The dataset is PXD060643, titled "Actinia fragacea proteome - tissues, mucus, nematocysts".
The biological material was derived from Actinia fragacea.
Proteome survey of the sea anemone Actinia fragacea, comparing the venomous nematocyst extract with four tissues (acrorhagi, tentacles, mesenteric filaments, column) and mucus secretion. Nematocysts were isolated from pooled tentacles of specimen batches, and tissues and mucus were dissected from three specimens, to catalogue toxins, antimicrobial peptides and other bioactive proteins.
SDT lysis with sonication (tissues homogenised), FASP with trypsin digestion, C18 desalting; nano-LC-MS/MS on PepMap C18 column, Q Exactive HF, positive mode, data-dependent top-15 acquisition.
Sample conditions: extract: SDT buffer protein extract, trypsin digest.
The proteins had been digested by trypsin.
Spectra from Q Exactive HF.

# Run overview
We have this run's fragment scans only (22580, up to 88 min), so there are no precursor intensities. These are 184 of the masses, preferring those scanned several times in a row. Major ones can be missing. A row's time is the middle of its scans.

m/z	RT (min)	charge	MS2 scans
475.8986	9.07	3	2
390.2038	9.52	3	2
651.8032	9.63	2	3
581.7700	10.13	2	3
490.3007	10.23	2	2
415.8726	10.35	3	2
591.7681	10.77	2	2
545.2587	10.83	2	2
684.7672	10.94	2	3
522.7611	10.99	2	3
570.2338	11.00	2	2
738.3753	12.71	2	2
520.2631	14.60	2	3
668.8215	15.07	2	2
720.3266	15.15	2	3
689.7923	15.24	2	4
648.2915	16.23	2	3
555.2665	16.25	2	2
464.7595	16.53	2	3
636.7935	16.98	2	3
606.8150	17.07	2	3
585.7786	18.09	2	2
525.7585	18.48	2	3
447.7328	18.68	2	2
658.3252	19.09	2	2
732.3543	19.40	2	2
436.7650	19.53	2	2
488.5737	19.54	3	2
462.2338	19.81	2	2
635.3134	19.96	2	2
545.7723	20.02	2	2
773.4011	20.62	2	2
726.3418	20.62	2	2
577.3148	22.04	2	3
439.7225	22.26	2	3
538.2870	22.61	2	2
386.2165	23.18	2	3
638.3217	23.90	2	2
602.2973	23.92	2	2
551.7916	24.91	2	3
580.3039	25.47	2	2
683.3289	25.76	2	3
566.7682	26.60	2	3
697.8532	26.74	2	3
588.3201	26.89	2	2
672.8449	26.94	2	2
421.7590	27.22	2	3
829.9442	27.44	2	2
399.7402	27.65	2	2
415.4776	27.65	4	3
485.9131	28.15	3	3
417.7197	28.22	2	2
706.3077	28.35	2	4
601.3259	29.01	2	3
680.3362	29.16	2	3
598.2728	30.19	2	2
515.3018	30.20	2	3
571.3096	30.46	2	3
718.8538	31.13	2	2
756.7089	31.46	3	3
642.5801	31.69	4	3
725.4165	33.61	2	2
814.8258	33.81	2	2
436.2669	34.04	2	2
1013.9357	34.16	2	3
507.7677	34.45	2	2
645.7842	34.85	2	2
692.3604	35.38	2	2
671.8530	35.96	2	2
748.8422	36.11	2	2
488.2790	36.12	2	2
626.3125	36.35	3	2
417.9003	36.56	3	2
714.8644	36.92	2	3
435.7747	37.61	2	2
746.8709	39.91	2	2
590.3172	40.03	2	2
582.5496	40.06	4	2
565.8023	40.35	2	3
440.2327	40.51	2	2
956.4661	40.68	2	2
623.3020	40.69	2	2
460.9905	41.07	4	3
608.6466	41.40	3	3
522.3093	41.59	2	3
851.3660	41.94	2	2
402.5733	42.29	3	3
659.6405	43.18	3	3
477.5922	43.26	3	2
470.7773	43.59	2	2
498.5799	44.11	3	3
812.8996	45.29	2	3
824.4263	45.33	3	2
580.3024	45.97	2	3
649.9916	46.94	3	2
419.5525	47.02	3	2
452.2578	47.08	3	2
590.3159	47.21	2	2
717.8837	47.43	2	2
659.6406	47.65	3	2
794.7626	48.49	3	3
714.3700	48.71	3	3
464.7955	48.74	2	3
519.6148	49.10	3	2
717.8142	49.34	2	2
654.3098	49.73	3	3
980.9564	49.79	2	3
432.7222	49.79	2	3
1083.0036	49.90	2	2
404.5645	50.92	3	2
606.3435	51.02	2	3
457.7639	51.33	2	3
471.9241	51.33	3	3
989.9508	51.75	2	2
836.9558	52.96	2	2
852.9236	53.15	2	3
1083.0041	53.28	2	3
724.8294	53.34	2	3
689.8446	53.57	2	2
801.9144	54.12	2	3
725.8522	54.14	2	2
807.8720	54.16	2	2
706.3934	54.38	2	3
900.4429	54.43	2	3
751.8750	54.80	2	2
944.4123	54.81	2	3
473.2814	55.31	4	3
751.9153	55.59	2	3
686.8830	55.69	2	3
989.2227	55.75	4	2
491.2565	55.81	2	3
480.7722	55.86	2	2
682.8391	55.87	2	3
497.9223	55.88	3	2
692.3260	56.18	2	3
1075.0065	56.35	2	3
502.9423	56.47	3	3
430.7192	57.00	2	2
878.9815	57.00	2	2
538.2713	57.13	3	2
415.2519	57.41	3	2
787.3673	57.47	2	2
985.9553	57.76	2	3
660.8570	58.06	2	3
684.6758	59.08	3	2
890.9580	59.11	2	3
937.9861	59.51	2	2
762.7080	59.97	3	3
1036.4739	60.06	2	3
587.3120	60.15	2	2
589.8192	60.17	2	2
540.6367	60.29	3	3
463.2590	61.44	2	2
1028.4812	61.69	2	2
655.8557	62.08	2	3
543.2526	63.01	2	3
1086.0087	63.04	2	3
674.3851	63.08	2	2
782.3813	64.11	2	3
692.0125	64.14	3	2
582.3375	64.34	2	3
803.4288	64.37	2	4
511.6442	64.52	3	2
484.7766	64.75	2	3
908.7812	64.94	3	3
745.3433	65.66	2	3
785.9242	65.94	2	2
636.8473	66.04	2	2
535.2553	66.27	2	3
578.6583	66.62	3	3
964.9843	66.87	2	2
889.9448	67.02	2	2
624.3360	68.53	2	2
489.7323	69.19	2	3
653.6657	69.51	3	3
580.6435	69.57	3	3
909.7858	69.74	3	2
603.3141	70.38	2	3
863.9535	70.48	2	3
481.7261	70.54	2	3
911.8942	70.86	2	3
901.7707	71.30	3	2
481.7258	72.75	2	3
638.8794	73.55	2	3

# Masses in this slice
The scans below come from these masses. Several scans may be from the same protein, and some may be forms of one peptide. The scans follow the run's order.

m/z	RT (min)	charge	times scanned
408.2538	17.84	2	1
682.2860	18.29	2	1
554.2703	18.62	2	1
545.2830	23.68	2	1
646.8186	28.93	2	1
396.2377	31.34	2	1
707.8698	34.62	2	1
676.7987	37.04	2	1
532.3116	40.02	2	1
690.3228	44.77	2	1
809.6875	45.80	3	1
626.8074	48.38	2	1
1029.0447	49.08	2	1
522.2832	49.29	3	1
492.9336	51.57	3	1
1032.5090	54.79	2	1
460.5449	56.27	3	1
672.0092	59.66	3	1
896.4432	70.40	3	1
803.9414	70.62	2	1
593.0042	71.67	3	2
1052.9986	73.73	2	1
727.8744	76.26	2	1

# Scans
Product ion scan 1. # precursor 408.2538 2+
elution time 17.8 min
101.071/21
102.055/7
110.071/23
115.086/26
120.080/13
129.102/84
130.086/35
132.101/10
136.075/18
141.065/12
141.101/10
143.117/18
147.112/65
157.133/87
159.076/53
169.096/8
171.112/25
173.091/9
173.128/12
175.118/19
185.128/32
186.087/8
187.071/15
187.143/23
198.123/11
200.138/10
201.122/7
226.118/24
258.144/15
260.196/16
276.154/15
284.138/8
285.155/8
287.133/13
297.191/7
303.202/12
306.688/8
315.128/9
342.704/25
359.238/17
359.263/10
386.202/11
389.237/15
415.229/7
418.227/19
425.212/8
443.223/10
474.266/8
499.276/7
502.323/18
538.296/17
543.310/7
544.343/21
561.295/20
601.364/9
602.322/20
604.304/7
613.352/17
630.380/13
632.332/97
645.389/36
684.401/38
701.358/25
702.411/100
Shortlist:
- LGTGQVIK (98%)
Source protein: peptidylprolyl isomerase (LOC116288405, A0A6P8HEJ7, Actinia tenebrosa)
Explained peaks: 702.411: y7, 129.102: y1-H2O, 147.112: y1, 684.401: y7-H2O, 645.389: y6, 130.086: y1-NH3, 342.704: y7-H2O++, 171.112: b2, 544.343: y5, 101.071: immonium Q, 143.117: a2, 538.296: b6-H2O, 260.196: y2, 287.133: TGQ internal, 386.202: TGQV internal, 359.263: y3, 285.155: GQV internal

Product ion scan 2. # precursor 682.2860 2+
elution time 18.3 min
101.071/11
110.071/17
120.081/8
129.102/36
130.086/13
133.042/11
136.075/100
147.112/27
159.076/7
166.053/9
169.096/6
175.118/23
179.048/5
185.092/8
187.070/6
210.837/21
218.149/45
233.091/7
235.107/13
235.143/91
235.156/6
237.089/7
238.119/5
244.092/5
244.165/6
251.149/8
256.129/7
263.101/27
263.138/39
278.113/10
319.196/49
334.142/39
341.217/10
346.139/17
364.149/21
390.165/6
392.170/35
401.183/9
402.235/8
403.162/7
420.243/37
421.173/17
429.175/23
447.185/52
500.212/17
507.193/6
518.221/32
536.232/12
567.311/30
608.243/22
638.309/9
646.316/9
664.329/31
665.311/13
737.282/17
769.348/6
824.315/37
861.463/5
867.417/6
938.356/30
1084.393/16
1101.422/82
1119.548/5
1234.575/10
Shortlist:
- YVYNSETDGC[Carbamidomethyl]R (99%)
Source protein: Golgi reassembly-stacking protein 2-like (LOC116288756, A0A6P8H7J2, Actinia tenebrosa)
Explained peaks: 136.075: immonium Y, 235.143: a2, 1101.422: y9, 263.138: b2, 824.315: y7, 392.170: y3, 938.356: y8, 175.118: y1, 608.243: y5, 737.282: y6, 1084.393: y9-NH3, 133.042: immonium C(cam), 507.193: y4

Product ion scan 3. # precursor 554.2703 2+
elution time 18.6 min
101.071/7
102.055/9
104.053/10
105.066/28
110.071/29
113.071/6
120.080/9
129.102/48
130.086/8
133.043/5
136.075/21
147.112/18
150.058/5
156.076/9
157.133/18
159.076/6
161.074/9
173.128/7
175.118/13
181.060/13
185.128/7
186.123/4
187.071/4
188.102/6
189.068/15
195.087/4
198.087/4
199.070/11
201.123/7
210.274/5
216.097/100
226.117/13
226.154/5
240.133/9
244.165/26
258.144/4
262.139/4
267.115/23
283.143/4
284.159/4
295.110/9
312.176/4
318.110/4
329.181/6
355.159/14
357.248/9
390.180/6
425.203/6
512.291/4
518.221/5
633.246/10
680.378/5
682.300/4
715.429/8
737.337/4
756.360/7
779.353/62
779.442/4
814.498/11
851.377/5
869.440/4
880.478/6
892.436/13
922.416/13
Shortlist:
- SQIPQEYDK (90%)
Source protein: G protein-coupled receptor kinase (LOC116288429, A0A6P8H432, Actinia tenebrosa)
Explained peaks: 216.097: b2, 779.353: y6, 129.102: y1-H2O, 136.075: immonium Y, 147.112: y1, 355.159: PQE internal, 892.436: y7, 199.070: b2-NH3, 633.246: PQEYD internal, 102.055: immonium E, 130.086: y1-NH3, 101.071: immonium Q, 425.203: y3, 329.181: b3, 390.180: y6++, 188.102: a2, 518.221: PQEY internal, 262.139: y2, 198.087: b2-H2O, 682.300: y5

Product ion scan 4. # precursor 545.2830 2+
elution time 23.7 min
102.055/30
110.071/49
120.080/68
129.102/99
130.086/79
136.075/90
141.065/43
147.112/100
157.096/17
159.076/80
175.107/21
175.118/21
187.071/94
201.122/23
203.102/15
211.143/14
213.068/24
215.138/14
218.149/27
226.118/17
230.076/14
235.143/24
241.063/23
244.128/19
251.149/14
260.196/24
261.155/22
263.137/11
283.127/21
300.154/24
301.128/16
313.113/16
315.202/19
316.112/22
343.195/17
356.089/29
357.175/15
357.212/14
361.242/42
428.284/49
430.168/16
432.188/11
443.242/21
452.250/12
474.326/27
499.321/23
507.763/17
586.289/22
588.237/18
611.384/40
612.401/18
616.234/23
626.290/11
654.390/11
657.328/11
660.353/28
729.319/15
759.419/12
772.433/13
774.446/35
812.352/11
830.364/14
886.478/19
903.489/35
Shortlist:
- GEEYHITLK (99%)
Source protein: Adipose-secreted signaling protein (LOC116304549, A0A6P8IVK1, Actinia tenebrosa)
Explained peaks: 147.112: y1, 129.102: y1-H2O, 187.071: b2, 136.075: immonium Y, 159.076: a2, 130.086: y1-NH3, 110.071: immonium H, 361.242: y3, 611.384: y5, 774.446: y6, 903.489: y7, 102.055: immonium E, 474.326: y4, 260.196: y2, 616.234: b5, 316.112: b3, 443.242: y7-H2O++, 588.237: a5, 507.763: y8-H2O++, 430.168: EYH internal, 301.128: YH internal, 729.319: b6, 215.138: IT internal, 830.364: b7, 251.149: HI internal, 452.250: y7++, 812.352: b7-H2O

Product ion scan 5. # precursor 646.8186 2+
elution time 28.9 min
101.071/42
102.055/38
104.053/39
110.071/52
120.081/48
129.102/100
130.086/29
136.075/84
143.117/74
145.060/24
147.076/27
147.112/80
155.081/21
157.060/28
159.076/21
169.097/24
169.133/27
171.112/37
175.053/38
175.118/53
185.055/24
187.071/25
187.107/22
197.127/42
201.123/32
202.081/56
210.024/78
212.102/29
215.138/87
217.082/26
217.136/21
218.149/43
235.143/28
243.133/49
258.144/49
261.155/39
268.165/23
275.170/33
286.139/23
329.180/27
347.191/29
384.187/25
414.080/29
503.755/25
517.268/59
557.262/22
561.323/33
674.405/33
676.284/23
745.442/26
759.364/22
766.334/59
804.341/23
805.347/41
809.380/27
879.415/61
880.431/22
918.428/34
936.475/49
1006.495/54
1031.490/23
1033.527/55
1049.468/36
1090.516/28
Shortlist:
- SGNPGGAFTIDQK picked at isotope +1 (85%)
Source protein: Hedgehog protein (LOC116297198, A0A6P8I9B2, Actinia tenebrosa)
Explained peaks: 129.102: y1-H2O, 147.112: y1, 517.268: y10++, 1033.527: y10, 258.144: y2-NH3, 936.475: y9, 120.081: immonium F, 101.071: immonium Q, 275.170: y2, 130.086: y1-NH3, 145.060: b2

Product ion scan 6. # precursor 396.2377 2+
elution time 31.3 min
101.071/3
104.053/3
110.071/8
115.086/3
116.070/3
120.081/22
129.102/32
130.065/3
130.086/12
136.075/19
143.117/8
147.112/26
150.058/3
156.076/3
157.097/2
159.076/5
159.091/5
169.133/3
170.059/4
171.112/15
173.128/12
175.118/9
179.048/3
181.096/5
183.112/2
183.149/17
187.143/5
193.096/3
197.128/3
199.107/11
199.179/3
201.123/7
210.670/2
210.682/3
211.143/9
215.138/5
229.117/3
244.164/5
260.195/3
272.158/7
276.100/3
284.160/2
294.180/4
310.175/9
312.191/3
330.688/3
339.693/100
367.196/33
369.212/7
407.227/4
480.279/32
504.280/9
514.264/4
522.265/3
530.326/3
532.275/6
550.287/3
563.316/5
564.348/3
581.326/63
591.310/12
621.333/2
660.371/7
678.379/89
Shortlist:
- LPTLGYK (90%)
Source protein: Tyrosine--tRNA ligase (LOC116287683, A0A6P8H3S1, Actinia tenebrosa)
Explained peaks: 339.693: y6++, 678.379: y6, 581.326: y5, 367.196: y3, 129.102: y1-H2O, 480.279: y4, 147.112: y1, 136.075: immonium Y, 183.149: a2, 171.112: LG internal, 130.086: y1-NH3, 199.107: PT internal, 211.143: b2, 310.175: y2, 143.117: LG-CO internal, 369.212: PTLG internal, 660.371: y6-H2O, 272.158: TLG internal, 532.275: PTLGY internal, 563.316: y5-H2O, 181.096: PT-H2O internal, 215.138: TL internal, 187.143: TL-CO internal, 294.180: b3-H2O, 330.688: y6-H2O++, 197.128: TL-H2O internal, 312.191: b3

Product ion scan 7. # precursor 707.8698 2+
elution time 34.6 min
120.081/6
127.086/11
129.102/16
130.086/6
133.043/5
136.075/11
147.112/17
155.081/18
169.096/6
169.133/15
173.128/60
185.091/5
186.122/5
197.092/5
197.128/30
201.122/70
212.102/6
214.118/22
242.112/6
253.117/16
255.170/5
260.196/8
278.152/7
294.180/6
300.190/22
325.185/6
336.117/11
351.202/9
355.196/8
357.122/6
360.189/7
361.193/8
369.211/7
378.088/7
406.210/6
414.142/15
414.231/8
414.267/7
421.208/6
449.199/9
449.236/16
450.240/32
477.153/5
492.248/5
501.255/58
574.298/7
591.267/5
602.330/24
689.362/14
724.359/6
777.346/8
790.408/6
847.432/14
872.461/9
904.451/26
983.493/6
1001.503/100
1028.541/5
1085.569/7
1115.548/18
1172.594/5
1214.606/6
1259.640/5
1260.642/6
Shortlist:
- SIVNPGGTSPVQMK (99%)
Source protein: Uncharacterized protein LOC116288713 (LOC116288713, A0A6P8H7G0, Actinia tenebrosa)
Explained peaks: 1001.503: y10, 201.122: b2, 173.128: a2, 501.255: y10++, 197.128: PV internal, 904.451: y9, 602.330: y5, 214.118: VN internal, 300.190: b3, 1115.548: y11, 155.081: PG internal, 147.112: y1, 129.102: y1-H2O, 169.133: PV-CO internal, 847.432: y8, 689.362: y6, 127.086: PG-CO internal, 414.231: b4, 278.152: y2, 325.185: PVQ internal, 130.086: y1-NH3, 406.210: y3, 212.102: NP internal, 1214.606: y12, 790.408: y7, 983.493: y10-H2O, 186.122: VN-CO internal, 492.248: y10-H2O++, 185.091: SP internal

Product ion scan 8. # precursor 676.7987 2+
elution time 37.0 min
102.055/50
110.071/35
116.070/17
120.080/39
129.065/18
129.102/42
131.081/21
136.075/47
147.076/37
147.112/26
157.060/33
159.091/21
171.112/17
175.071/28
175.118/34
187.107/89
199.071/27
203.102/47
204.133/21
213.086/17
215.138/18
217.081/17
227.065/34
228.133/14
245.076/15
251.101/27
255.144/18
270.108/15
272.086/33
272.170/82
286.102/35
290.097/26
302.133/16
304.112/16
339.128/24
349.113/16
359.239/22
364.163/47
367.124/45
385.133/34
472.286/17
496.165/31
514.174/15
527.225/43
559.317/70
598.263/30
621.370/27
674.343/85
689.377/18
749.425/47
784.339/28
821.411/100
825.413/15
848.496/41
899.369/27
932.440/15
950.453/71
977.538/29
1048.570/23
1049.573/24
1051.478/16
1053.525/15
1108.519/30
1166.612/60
Shortlist:
- EDGTEFDSSIPR (99%)
Source protein: peptidylprolyl isomerase (LOC116288405, A0A6P8HEJ7, Actinia tenebrosa)
Explained peaks: 821.411: y7, 674.343: y6, 272.170: y2, 950.453: y8, 559.317: y5, 102.055: a1, 120.080: immonium F, 385.133: b4-H2O, 175.118: y1, 227.065: b2-H2O, 272.086: DSS-H2O internal, 1108.519: y10, 290.097: DSS internal, 255.144: y2-NH3, 472.286: y4, 217.081: a2, 514.174: b5-H2O, 245.076: b2, 932.440: y8-H2O

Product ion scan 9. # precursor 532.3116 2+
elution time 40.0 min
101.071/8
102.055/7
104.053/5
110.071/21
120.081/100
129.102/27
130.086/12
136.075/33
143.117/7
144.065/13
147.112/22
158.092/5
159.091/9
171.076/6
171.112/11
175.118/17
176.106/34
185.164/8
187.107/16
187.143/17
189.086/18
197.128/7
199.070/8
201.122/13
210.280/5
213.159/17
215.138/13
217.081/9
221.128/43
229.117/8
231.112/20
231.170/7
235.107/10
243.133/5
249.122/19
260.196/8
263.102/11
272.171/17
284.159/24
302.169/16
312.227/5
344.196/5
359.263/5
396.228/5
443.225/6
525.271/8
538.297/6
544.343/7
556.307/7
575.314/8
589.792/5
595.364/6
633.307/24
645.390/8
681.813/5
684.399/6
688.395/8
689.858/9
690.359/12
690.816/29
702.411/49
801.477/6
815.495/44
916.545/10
Relative to scan 1, this peptide measures about 248.12 Da heavier. Shared peaks include scan 1's y1, y2, y3, y5, y6 and y7.
Shortlist:
- FTLGTGQVIK (99%)
Source protein: peptidylprolyl isomerase (LOC116288405, A0A6P8HEJ7, Actinia tenebrosa)
Explained peaks: 120.081: immonium F, 702.411: y7, 815.495: y8, 221.128: a2, 129.102: y1-H2O, 147.112: y1, 231.112: b2-H2O, 249.122: b2, 130.086: y1-NH3, 916.545: y9, 260.196: y2, 645.390: y6, 101.071: immonium Q, 544.343: y5, 684.399: y7-H2O, 359.263: y3, 344.196: b3-H2O

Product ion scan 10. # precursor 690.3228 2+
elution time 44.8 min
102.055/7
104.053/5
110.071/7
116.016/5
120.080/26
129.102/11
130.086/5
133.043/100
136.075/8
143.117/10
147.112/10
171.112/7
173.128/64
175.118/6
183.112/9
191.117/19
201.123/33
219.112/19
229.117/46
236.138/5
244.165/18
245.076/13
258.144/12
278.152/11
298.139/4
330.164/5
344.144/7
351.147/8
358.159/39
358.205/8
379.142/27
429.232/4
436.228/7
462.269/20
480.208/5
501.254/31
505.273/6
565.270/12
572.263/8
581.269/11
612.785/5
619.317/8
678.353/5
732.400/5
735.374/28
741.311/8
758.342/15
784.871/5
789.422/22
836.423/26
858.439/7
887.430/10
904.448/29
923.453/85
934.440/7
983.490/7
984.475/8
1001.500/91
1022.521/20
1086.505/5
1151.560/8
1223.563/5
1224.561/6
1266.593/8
Shortlist: no reliable match

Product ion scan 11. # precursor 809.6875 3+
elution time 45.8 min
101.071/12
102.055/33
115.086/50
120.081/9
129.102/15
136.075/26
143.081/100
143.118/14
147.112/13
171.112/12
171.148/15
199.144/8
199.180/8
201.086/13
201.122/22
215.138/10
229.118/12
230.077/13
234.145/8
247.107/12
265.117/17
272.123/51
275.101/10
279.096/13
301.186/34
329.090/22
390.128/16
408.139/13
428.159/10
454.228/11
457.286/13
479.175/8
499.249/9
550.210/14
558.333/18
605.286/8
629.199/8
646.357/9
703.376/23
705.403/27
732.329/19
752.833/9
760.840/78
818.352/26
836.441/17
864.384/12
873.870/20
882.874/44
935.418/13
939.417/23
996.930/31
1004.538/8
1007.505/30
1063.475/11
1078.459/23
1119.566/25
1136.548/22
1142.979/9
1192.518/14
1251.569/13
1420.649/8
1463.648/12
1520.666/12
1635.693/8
Shortlist:
- AAEYDIEDGPDDEGNMFTRPGK (99%)
Source protein: Cytochrome c1, heme protein, mitochondrial (LOC116293115, A0A6P8HN16, Actinia tenebrosa)
Explained peaks: 143.081: b2, 760.840: y14++, 272.123: b3, 115.086: a2, 882.874: y16++, 301.186: y3, 102.055: immonium E, 996.930: y18++, 1007.505: y9, 705.403: y6, 136.075: immonium Y, 818.352: y15++, 939.417: y17++, 1078.459: y19++, 201.122: DI-CO internal, 1136.548: y10, 873.870: y16-H2O++, 732.329: y13++, 558.333: y5, 836.441: y7, 390.128: EYD-H2O internal, 129.102: y1-H2O, 550.210: b5, 1251.569: y11, 147.112: y1, 457.286: y4, 279.096: YD internal, 408.139: EYD internal, 201.086: AE internal, 1463.648: y13, 1520.666: y14, 229.118: DI internal, 1142.979: y20++, 120.081: immonium F, 1635.693: y15, 479.175: AEYD internal

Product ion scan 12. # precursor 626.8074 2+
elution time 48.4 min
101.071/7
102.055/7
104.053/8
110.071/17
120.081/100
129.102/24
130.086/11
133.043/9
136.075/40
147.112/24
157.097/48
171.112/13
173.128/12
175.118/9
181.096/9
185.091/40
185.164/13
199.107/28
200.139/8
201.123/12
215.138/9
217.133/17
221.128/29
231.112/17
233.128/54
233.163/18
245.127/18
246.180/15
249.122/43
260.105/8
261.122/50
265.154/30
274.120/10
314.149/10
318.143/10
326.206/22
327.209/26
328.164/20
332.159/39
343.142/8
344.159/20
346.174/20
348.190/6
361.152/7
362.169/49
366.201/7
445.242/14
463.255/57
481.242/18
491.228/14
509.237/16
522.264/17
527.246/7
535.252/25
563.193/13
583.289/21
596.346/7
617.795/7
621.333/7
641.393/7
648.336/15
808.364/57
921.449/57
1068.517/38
Shortlist:
- SPFLC[Carbamidomethyl]IC[Carbamidomethyl]EVK (99%)
Source protein: Adipose-secreted signaling protein (LOC116304549, A0A6P8IVK1, Actinia tenebrosa)
Explained peaks: 120.081: immonium F, 921.449: y7, 808.364: y6, 157.097: a2, 185.091: b2, 332.159: b3, 1068.517: y8, 535.252: y4, 147.112: y1, 129.102: y1-H2O, 583.289: y9++, 648.336: y5, 246.180: y2, 445.242: b4, 563.193: C[Carbamidomethyl]IC[Carbamidomethyl]E internal, 130.086: y1-NH3, 314.149: b3-H2O, 133.043: immonium C(cam), 102.055: immonium E, 617.795: prec-H2O++

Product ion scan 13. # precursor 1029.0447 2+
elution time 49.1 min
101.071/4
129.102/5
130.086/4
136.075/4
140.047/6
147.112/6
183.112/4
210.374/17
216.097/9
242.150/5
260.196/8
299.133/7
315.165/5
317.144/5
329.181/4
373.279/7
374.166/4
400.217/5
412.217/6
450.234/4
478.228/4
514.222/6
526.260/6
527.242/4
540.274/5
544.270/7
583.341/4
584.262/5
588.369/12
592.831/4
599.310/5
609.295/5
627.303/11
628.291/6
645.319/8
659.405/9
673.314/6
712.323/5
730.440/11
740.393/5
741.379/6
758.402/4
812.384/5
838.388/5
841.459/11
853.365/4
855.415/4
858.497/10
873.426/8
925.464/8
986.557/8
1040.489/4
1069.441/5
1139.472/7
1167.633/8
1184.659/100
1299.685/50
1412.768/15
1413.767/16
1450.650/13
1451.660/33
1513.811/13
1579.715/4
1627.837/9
Shortlist:
- ISAGTNTLDPTQQAASQIIK (99%)
Source protein: Probable ATP-dependent RNA helicase DDX46 (LOC116305204, A0A6P8IV40, Actinia tenebrosa)
Explained peaks: 1184.659: y11, 1299.685: y12, 1413.767: y13 iso1, 1412.768: y13, 1513.811: y14, 588.369: y5, 730.440: y7, 627.303: b7-H2O, 858.497: y8, 659.405: y6, 216.097: TN internal, 873.426: b9, 986.557: y9, 1167.633: y11-NH3, 260.196: y2, 645.319: b7, 373.279: y3, 544.270: b6, 299.133: TNT-H2O internal, 147.112: y1, 741.379: b8-NH3, 412.217: b5-H2O, 526.260: b6-H2O, 628.291: b7-NH3, 242.150: QI internal, 740.393: b8-H2O, 400.217: ASQI internal, 129.102: y1-H2O, 317.144: TNT internal, 758.402: b8, 374.166: GTNT internal, 130.086: y1-NH3, 183.112: b2-H2O, 592.831: y11++, 855.415: b9-H2O, 329.181: b4, 527.242: b6-NH3, 101.071: immonium Q

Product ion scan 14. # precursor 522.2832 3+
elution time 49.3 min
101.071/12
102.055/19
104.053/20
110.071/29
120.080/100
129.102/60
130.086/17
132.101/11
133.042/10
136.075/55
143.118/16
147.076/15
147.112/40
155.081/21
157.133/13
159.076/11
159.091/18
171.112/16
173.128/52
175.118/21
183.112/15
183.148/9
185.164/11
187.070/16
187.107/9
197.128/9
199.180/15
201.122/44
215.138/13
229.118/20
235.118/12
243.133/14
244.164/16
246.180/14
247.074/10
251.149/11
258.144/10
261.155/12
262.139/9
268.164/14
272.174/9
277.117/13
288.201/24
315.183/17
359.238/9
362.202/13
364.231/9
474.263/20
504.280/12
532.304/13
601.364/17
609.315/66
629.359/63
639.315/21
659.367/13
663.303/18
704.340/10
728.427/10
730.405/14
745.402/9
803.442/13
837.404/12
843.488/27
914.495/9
Shortlist:
- IHLMNPMVPGLTGGK (99%)
Source protein: Tyrosine--tRNA ligase (LOC116287683, A0A6P8H3S1, Actinia tenebrosa)
Explained peaks: 609.315: b5, 629.359: y7, 129.102: y1-H2O, 147.112: y1, 110.071: immonium H, 104.053: immonium M, 315.183: y7++, 130.086: y1-NH3, 268.164: PGL internal, 532.304: y6, 362.202: y4, 837.404: b7, 261.155: y3, 251.149: b2, 258.144: y6-NH3++, 728.427: y8, 187.107: y2-NH3, 364.231: b3

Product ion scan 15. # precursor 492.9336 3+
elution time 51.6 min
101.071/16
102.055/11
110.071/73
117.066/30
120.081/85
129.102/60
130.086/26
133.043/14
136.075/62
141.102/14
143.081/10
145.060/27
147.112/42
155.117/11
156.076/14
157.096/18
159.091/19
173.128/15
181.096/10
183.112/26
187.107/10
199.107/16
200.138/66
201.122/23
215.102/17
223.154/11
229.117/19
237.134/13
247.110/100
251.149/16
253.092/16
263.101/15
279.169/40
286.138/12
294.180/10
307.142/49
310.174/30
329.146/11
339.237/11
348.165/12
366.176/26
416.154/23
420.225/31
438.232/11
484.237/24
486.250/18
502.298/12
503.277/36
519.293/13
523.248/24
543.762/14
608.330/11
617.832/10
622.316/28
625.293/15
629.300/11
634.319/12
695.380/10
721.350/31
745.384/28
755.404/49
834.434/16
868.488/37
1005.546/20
Shortlist:
- SGVEVHLGFLQYK (99%)
Source protein: Adipose-secreted signaling protein (LOC116304549, A0A6P8IVK1, Actinia tenebrosa)
Explained peaks: 120.081: immonium F, 110.071: immonium H, 136.075: immonium Y, 129.102: y1-H2O, 755.404: y6, 147.112: y1, 868.488: y7, 503.277: y8++, 420.225: y3-H2O, 310.174: y2, 117.066: a2, 145.060: b2, 130.086: y1-NH3, 366.176: EVH internal, 1005.546: y8, 101.071: immonium Q, 348.165: EVH-H2O internal, 286.138: GVE internal, 608.330: y10-H2O++, 438.232: y3, 102.055: immonium E, 695.380: y12++

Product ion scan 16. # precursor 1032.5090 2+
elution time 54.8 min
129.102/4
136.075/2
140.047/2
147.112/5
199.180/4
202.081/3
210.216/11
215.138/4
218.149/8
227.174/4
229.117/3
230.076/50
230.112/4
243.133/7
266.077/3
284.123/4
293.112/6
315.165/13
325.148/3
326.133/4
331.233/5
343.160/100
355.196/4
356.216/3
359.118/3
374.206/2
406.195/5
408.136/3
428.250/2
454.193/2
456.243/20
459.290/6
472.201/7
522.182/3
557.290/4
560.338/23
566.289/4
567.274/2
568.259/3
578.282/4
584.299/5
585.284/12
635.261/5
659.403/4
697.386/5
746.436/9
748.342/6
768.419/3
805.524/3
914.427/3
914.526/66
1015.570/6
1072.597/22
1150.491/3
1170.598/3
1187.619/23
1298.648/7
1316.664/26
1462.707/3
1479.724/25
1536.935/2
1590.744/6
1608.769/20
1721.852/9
Shortlist:
- NDIIEYEDGTPASVTQLAK (99%)
Source protein: Cytochrome c1, heme protein, mitochondrial (LOC116293115, A0A6P8HN16, Actinia tenebrosa)
Explained peaks: 343.160: b3, 914.526: y9, 230.076: b2, 1316.664: y13, 1479.724: y14, 1187.619: y12, 560.338: y5, 1072.597: y11, 456.243: b4, 1608.769: y15, 315.165: a3, 585.284: b5, 746.436: y7, 1721.852: y16, 218.149: y2, 1298.648: y13-H2O, 243.133: IE internal, 459.290: y4, 1015.570: y10, 293.112: EY internal, 748.342: b6, 1590.744: y15-H2O, 331.233: y3, 584.299: PASVTQ internal, 147.112: y1, 406.195: IEY internal, 659.403: y6, 326.133: b3-NH3, 557.290: a5, 129.102: y1-H2O, 227.174: II internal, 215.138: IE-CO internal, 199.180: II-CO internal, 230.112: TQ internal, 355.196: PASV internal, 202.081: a2, 356.216: IIE internal, 1170.598: y12-NH3, 568.259: b5-NH3, 1462.707: y14-NH3, 1150.491: b10, 325.148: b3-H2O, 408.136: YED internal, 229.117: DI internal, 136.075: immonium Y, 428.250: a4, 567.274: b5-H2O

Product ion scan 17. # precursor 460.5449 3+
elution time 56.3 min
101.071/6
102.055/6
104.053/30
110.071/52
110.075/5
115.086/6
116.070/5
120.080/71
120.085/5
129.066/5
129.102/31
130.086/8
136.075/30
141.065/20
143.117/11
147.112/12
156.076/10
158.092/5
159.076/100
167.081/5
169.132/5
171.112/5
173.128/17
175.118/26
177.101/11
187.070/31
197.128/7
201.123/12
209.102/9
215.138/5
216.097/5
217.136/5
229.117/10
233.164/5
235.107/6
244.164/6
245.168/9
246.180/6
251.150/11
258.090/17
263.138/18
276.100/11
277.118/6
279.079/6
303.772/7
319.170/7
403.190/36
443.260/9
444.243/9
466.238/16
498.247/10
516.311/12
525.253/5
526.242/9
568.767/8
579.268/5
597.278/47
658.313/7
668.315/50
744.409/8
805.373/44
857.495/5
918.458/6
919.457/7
Shortlist:
- DAGSMLHAMFSGR (99%)
Source protein: Uncharacterized protein LOC116288713 (LOC116288713, A0A6P8H7G0, Actinia tenebrosa)
Explained peaks: 159.076: a2, 120.080: immonium F, 110.071: immonium H, 668.315: y6, 597.278: y5, 805.373: y7, 403.190: y7++, 187.070: b2, 104.053: immonium M, 175.118: y1, 258.090: GSM-H2O internal, 466.238: y4, 276.100: GSM internal, 251.150: LH internal, 209.102: HA internal, 568.767: y10++, 919.457: y8 iso1, 319.170: y3, 918.458: y8, 101.071: AG-CO internal, 235.107: FS internal, 129.066: AG internal, 216.097: a3, 579.268: y5-H2O, 525.253: y9++, 158.092: y1-NH3

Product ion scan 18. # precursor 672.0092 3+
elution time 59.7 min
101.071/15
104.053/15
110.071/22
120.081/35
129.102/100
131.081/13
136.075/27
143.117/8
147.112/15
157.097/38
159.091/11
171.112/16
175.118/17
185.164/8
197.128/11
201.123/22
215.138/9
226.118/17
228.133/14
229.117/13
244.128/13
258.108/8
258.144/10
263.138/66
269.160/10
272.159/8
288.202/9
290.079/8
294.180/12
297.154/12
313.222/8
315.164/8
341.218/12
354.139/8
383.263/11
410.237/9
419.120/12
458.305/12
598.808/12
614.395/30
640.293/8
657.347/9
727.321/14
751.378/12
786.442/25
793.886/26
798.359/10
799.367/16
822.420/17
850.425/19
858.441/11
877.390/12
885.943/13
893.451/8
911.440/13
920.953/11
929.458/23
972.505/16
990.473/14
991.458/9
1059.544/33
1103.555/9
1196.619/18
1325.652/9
Shortlist:
- GVSAINFEHSWGDGVAVLR (99%)
Source protein: Carnitine O-palmitoyltransferase 2, mitochondrial-like (LOC116303285, A0A6P8IP86, Actinia tenebrosa)
Explained peaks: 129.102: a2, 157.097: b2, 120.081: immonium F, 1059.544: y10, 614.395: y6, 793.886: y14++, 786.442: y8, 929.458: y17++, 110.071: immonium H, 850.425: y15++, 1196.619: y11, 226.118: b3-H2O, 175.118: y1, 171.112: VA internal, 228.133: IN internal, 885.943: y16++, 244.128: b3, 911.440: b18-H2O++, 598.808: y11++, 297.154: b4-H2O, 458.305: y4, 920.953: y17-NH3++, 159.091: immonium W, 383.263: VAVL internal, 258.144: VSA internal, 1325.652: y12, 288.202: y2, 410.237: b5-H2O, 354.139: EHS internal, 143.117: VA-CO internal, 315.164: b4, 272.159: SAI internal

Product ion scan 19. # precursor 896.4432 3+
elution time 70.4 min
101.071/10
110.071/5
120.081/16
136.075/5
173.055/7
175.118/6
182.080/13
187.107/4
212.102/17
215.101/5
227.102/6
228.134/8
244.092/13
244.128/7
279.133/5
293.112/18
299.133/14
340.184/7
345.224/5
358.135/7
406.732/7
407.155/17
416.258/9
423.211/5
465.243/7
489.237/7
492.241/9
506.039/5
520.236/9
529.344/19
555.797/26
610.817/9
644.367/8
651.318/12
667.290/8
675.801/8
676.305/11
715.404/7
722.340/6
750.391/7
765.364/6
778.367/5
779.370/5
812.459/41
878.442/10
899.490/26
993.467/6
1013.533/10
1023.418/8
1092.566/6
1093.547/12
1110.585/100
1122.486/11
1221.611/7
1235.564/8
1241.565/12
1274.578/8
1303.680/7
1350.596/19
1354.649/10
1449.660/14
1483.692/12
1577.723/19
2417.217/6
Shortlist:
- DGANENVWHVLDVQPNSPADIAGLR (99%)
Source protein: Golgi reassembly-stacking protein 2-like (LOC116288756, A0A6P8H7J2, Actinia tenebrosa)
Explained peaks: 1110.585: y11, 812.459: y8, 899.490: y9, 555.797: y11++, 1577.723: b14, 1350.596: b12, 529.344: y5, 212.102: PN internal, 1449.660: b13, 299.133: PNS internal, 244.092: b3, 1093.547: y11-NH3, 676.305: b12++ iso1, 1122.486: b10, 101.071: immonium Q, 1013.533: y10, 416.258: y4, 610.817: y12-H2O++, 1023.418: b9, 228.134: VQ internal, 667.290: b12-NH3++, 1235.564: b11, 675.801: b12++, 644.367: y6, 715.404: y7, 173.055: b2, 465.243: HVLD internal, 406.732: y8++, 1221.611: y12-NH3, 358.135: b4, 1092.566: y11-H2O, 175.118: y1, 215.101: DV internal, 110.071: immonium H, 423.211: VWH internal, 345.224: y3, 187.107: DV-CO internal

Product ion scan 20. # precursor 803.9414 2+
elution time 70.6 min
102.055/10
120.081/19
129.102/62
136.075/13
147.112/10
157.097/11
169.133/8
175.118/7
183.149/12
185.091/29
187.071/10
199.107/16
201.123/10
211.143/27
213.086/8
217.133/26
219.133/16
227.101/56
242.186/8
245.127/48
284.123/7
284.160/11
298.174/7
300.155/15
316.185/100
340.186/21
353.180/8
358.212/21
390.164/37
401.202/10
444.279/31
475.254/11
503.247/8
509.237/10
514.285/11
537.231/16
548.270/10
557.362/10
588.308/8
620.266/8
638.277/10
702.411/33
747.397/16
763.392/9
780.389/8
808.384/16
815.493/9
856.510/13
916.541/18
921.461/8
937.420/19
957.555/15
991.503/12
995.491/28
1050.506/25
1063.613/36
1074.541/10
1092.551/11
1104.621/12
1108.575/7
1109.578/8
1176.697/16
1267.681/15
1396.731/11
Against scan 9, the neutral mass is about 543.26 Da heavier. Shared peaks include scan 9's y1, y7, y8 and y9.
Shortlist:
- GEPFIFTLGTGQVIK (90%)
Source protein: peptidylprolyl isomerase (LOC116288405, A0A6P8HEJ7, Actinia tenebrosa)
Explained peaks: 129.102: y1-H2O, 1063.613: y10, 702.411: y7, 120.081: immonium F, 916.541: y9, 1176.697: y11, 147.112: y1, 187.071: b2, 102.055: immonium E, 815.493: y8, 242.186: y2-H2O, 284.123: b3

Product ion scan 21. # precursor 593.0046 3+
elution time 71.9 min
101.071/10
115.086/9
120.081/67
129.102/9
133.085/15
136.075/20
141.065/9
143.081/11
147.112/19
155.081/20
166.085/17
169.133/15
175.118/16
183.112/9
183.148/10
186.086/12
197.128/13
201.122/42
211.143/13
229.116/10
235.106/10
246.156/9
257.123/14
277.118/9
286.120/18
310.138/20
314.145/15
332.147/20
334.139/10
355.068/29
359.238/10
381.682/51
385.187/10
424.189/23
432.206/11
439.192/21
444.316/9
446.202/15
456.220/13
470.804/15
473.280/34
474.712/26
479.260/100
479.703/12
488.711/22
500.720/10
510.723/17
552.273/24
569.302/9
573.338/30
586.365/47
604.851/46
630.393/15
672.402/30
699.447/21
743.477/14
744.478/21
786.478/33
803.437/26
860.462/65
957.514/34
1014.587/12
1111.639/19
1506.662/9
Shortlist:
- AANAGALPPDLSLINLAR (99%)
Source protein: Cytochrome c1, heme protein, mitochondrial (LOC116293115, A0A6P8HN16, Actinia tenebrosa)
Explained peaks: 586.365: y5, 604.851: y11++, 473.280: y4, 786.478: y7, 552.273: b7-NH3, 699.447: y6, 439.192: b6-NH3, 310.138: PPD internal, 1111.639: y10, 175.118: y1, 314.145: ANAG internal, 257.123: b3, 456.220: b6, 1014.587: y9, 143.081: b2, 359.238: y3, 569.302: b7, 246.156: y2, 115.086: a2

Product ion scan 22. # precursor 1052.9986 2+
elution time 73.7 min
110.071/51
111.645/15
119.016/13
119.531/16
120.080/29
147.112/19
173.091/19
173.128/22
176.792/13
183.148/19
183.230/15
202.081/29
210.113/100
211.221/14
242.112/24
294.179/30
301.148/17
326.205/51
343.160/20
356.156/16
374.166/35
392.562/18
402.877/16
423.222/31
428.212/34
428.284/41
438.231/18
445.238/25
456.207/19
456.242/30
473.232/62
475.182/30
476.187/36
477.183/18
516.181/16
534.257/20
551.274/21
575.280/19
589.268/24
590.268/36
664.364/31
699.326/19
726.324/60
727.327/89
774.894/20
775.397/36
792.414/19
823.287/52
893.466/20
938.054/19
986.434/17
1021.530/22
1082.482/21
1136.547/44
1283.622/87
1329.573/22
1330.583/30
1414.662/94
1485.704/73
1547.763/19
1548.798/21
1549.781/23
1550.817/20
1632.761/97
Shortlist:
- ATSNVFAMFDQTQIQEFK (90%)
Source protein: a variant or close relative of Myosin regulatory light chain 12B-like (LOC116293213, A0A6P8HJB2, Actinia tenebrosa)
Explained peaks: 1632.761: y13, 1414.662: y11, 1283.622: y10, 1485.704: y12, 473.232: b5, 1136.547: y9, 775.397: y6-NH3, 374.166: b4, 423.222: y3, 664.364: y5, 294.179: y2, 202.081: SN internal, 120.080: immonium F, 445.238: a5, 242.112: b3-H2O, 1021.530: y8, 551.274: y4, 534.257: y4-NH3, 893.466: y7, 792.414: y6, 456.207: b5-NH3, 699.326: y11-NH3++, 147.112: y1, 173.091: b2, 301.148: SNV internal, 356.156: b4-H2O

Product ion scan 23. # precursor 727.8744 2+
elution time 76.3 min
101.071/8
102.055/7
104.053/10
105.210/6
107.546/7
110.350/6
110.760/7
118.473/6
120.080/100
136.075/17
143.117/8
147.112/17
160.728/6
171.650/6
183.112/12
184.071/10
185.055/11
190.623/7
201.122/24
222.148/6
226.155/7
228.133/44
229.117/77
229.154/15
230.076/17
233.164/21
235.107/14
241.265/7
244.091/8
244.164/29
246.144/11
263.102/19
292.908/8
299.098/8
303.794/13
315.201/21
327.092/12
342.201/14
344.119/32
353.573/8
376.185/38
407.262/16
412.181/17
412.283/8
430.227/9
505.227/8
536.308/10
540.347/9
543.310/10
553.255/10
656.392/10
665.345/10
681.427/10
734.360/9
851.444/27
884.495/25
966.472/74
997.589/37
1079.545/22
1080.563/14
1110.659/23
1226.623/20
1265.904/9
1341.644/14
Shortlist:
- IDFLDSVEEFIK (99%)
Source protein: G protein-coupled receptor kinase (LOC116288429, A0A6P8H432, Actinia tenebrosa)
Explained peaks: 120.080: immonium F, 229.117: b2, 966.472: y8, 376.185: b3, 851.444: y7, 201.122: a2, 1079.545: y9, 1226.623: y10, 263.102: DF internal, 147.112: y1, 407.262: y3, 235.107: DF-CO internal, 1341.644: y11, 536.308: y4, 665.345: y5, 505.227: VEEF internal, 102.055: immonium E

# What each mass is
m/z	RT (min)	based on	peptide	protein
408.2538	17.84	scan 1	LGTGQVIK	peptidylprolyl isomerase (A0A6P8HEJ7)
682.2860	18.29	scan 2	YVYNSETDGC[Carbamidomethyl]R	Golgi reassembly-stacking protein 2-like (A0A6P8H7J2)
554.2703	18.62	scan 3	SQIPQEYDK	G protein-coupled receptor kinase (A0A6P8H432)
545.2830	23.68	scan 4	GEEYHITLK	Adipose-secreted signaling protein (A0A6P8IVK1)
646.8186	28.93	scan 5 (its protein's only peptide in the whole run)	SGNPGGAFTIDQK picked at isotope +1	Hedgehog protein (A0A6P8I9B2) (rests on one peptide)
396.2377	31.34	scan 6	LPTLGYK	Tyrosine--tRNA ligase (A0A6P8H3S1)
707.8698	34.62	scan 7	SIVNPGGTSPVQMK	Uncharacterized protein LOC116288713 (A0A6P8H7G0)
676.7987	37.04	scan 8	EDGTEFDSSIPR	peptidylprolyl isomerase (A0A6P8HEJ7)
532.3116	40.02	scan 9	FTLGTGQVIK	peptidylprolyl isomerase (A0A6P8HEJ7)
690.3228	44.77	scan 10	unknown	-
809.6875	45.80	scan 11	AAEYDIEDGPDDEGNMFTRPGK	Cytochrome c1, heme protein, mitochondrial (A0A6P8HN16)
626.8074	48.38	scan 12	SPFLC[Carbamidomethyl]IC[Carbamidomethyl]EVK	Adipose-secreted signaling protein (A0A6P8IVK1)
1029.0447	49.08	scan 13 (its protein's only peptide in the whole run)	ISAGTNTLDPTQQAASQIIK	Probable ATP-dependent RNA helicase DDX46 (A0A6P8IV40) (rests on one peptide)
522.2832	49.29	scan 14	IHLMNPMVPGLTGGK	Tyrosine--tRNA ligase (A0A6P8H3S1)
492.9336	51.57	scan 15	SGVEVHLGFLQYK	Adipose-secreted signaling protein (A0A6P8IVK1)
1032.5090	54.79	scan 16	NDIIEYEDGTPASVTQLAK	Cytochrome c1, heme protein, mitochondrial (A0A6P8HN16)
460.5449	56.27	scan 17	DAGSMLHAMFSGR	Uncharacterized protein LOC116288713 (A0A6P8H7G0)
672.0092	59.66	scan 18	GVSAINFEHSWGDGVAVLR	Carnitine O-palmitoyltransferase 2, mitochondrial-like (A0A6P8IP86)
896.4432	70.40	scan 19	DGANENVWHVLDVQPNSPADIAGLR	Golgi reassembly-stacking protein 2-like (A0A6P8H7J2)
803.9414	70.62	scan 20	GEPFIFTLGTGQVIK	peptidylprolyl isomerase (A0A6P8HEJ7)
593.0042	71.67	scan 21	AANAGALPPDLSLINLAR	Cytochrome c1, heme protein, mitochondrial (A0A6P8HN16)
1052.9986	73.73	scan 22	ATSNVFAMFDQTQIQEFK	a variant or close relative of Myosin regulatory light chain 12B-like (A0A6P8HJB2)
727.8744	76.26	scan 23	IDFLDSVEEFIK	G protein-coupled receptor kinase (A0A6P8H432)

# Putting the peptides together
- Scans 1, 8, 9 and 20: 4 peptides of peptidylprolyl isomerase (LOC116288405, A0A6P8HEJ7, Actinia tenebrosa). These scans cover residues 61-87 of its 144 residues.
- Scans 2 and 19: 2 peptides of Golgi reassembly-stacking protein 2-like (LOC116288756, A0A6P8H7J2, Actinia tenebrosa). These scans cover residues 106-130 and 164-174 of its 439 residues.
- Scans 3 and 23: 2 peptides of G protein-coupled receptor kinase (LOC116288429, A0A6P8H432, Actinia tenebrosa). These scans cover residues 46-54 and 80-91 of its 573 residues.
- Scans 4, 12 and 15: 3 peptides of Adipose-secreted signaling protein (LOC116304549, A0A6P8IVK1, Actinia tenebrosa). These scans cover residues 43-55, 78-87 and 121-129 of its 166 residues.
- Scans 6 and 14: 2 peptides of Tyrosine--tRNA ligase (LOC116287683, A0A6P8H3S1, Actinia tenebrosa). These scans cover residues 256-262 and 265-279 of its 593 residues.
- Scans 7 and 17: 2 peptides of Uncharacterized protein LOC116288713 (LOC116288713, A0A6P8H7G0, Actinia tenebrosa). These scans cover residues 83-95 and 1374-1387 of its 1460 residues.
- Scans 11, 16 and 21: 3 peptides of Cytochrome c1, heme protein, mitochondrial (LOC116293115, A0A6P8HN16, Actinia tenebrosa). These scans cover residues 130-151, 168-185 and 231-249 of its 308 residues.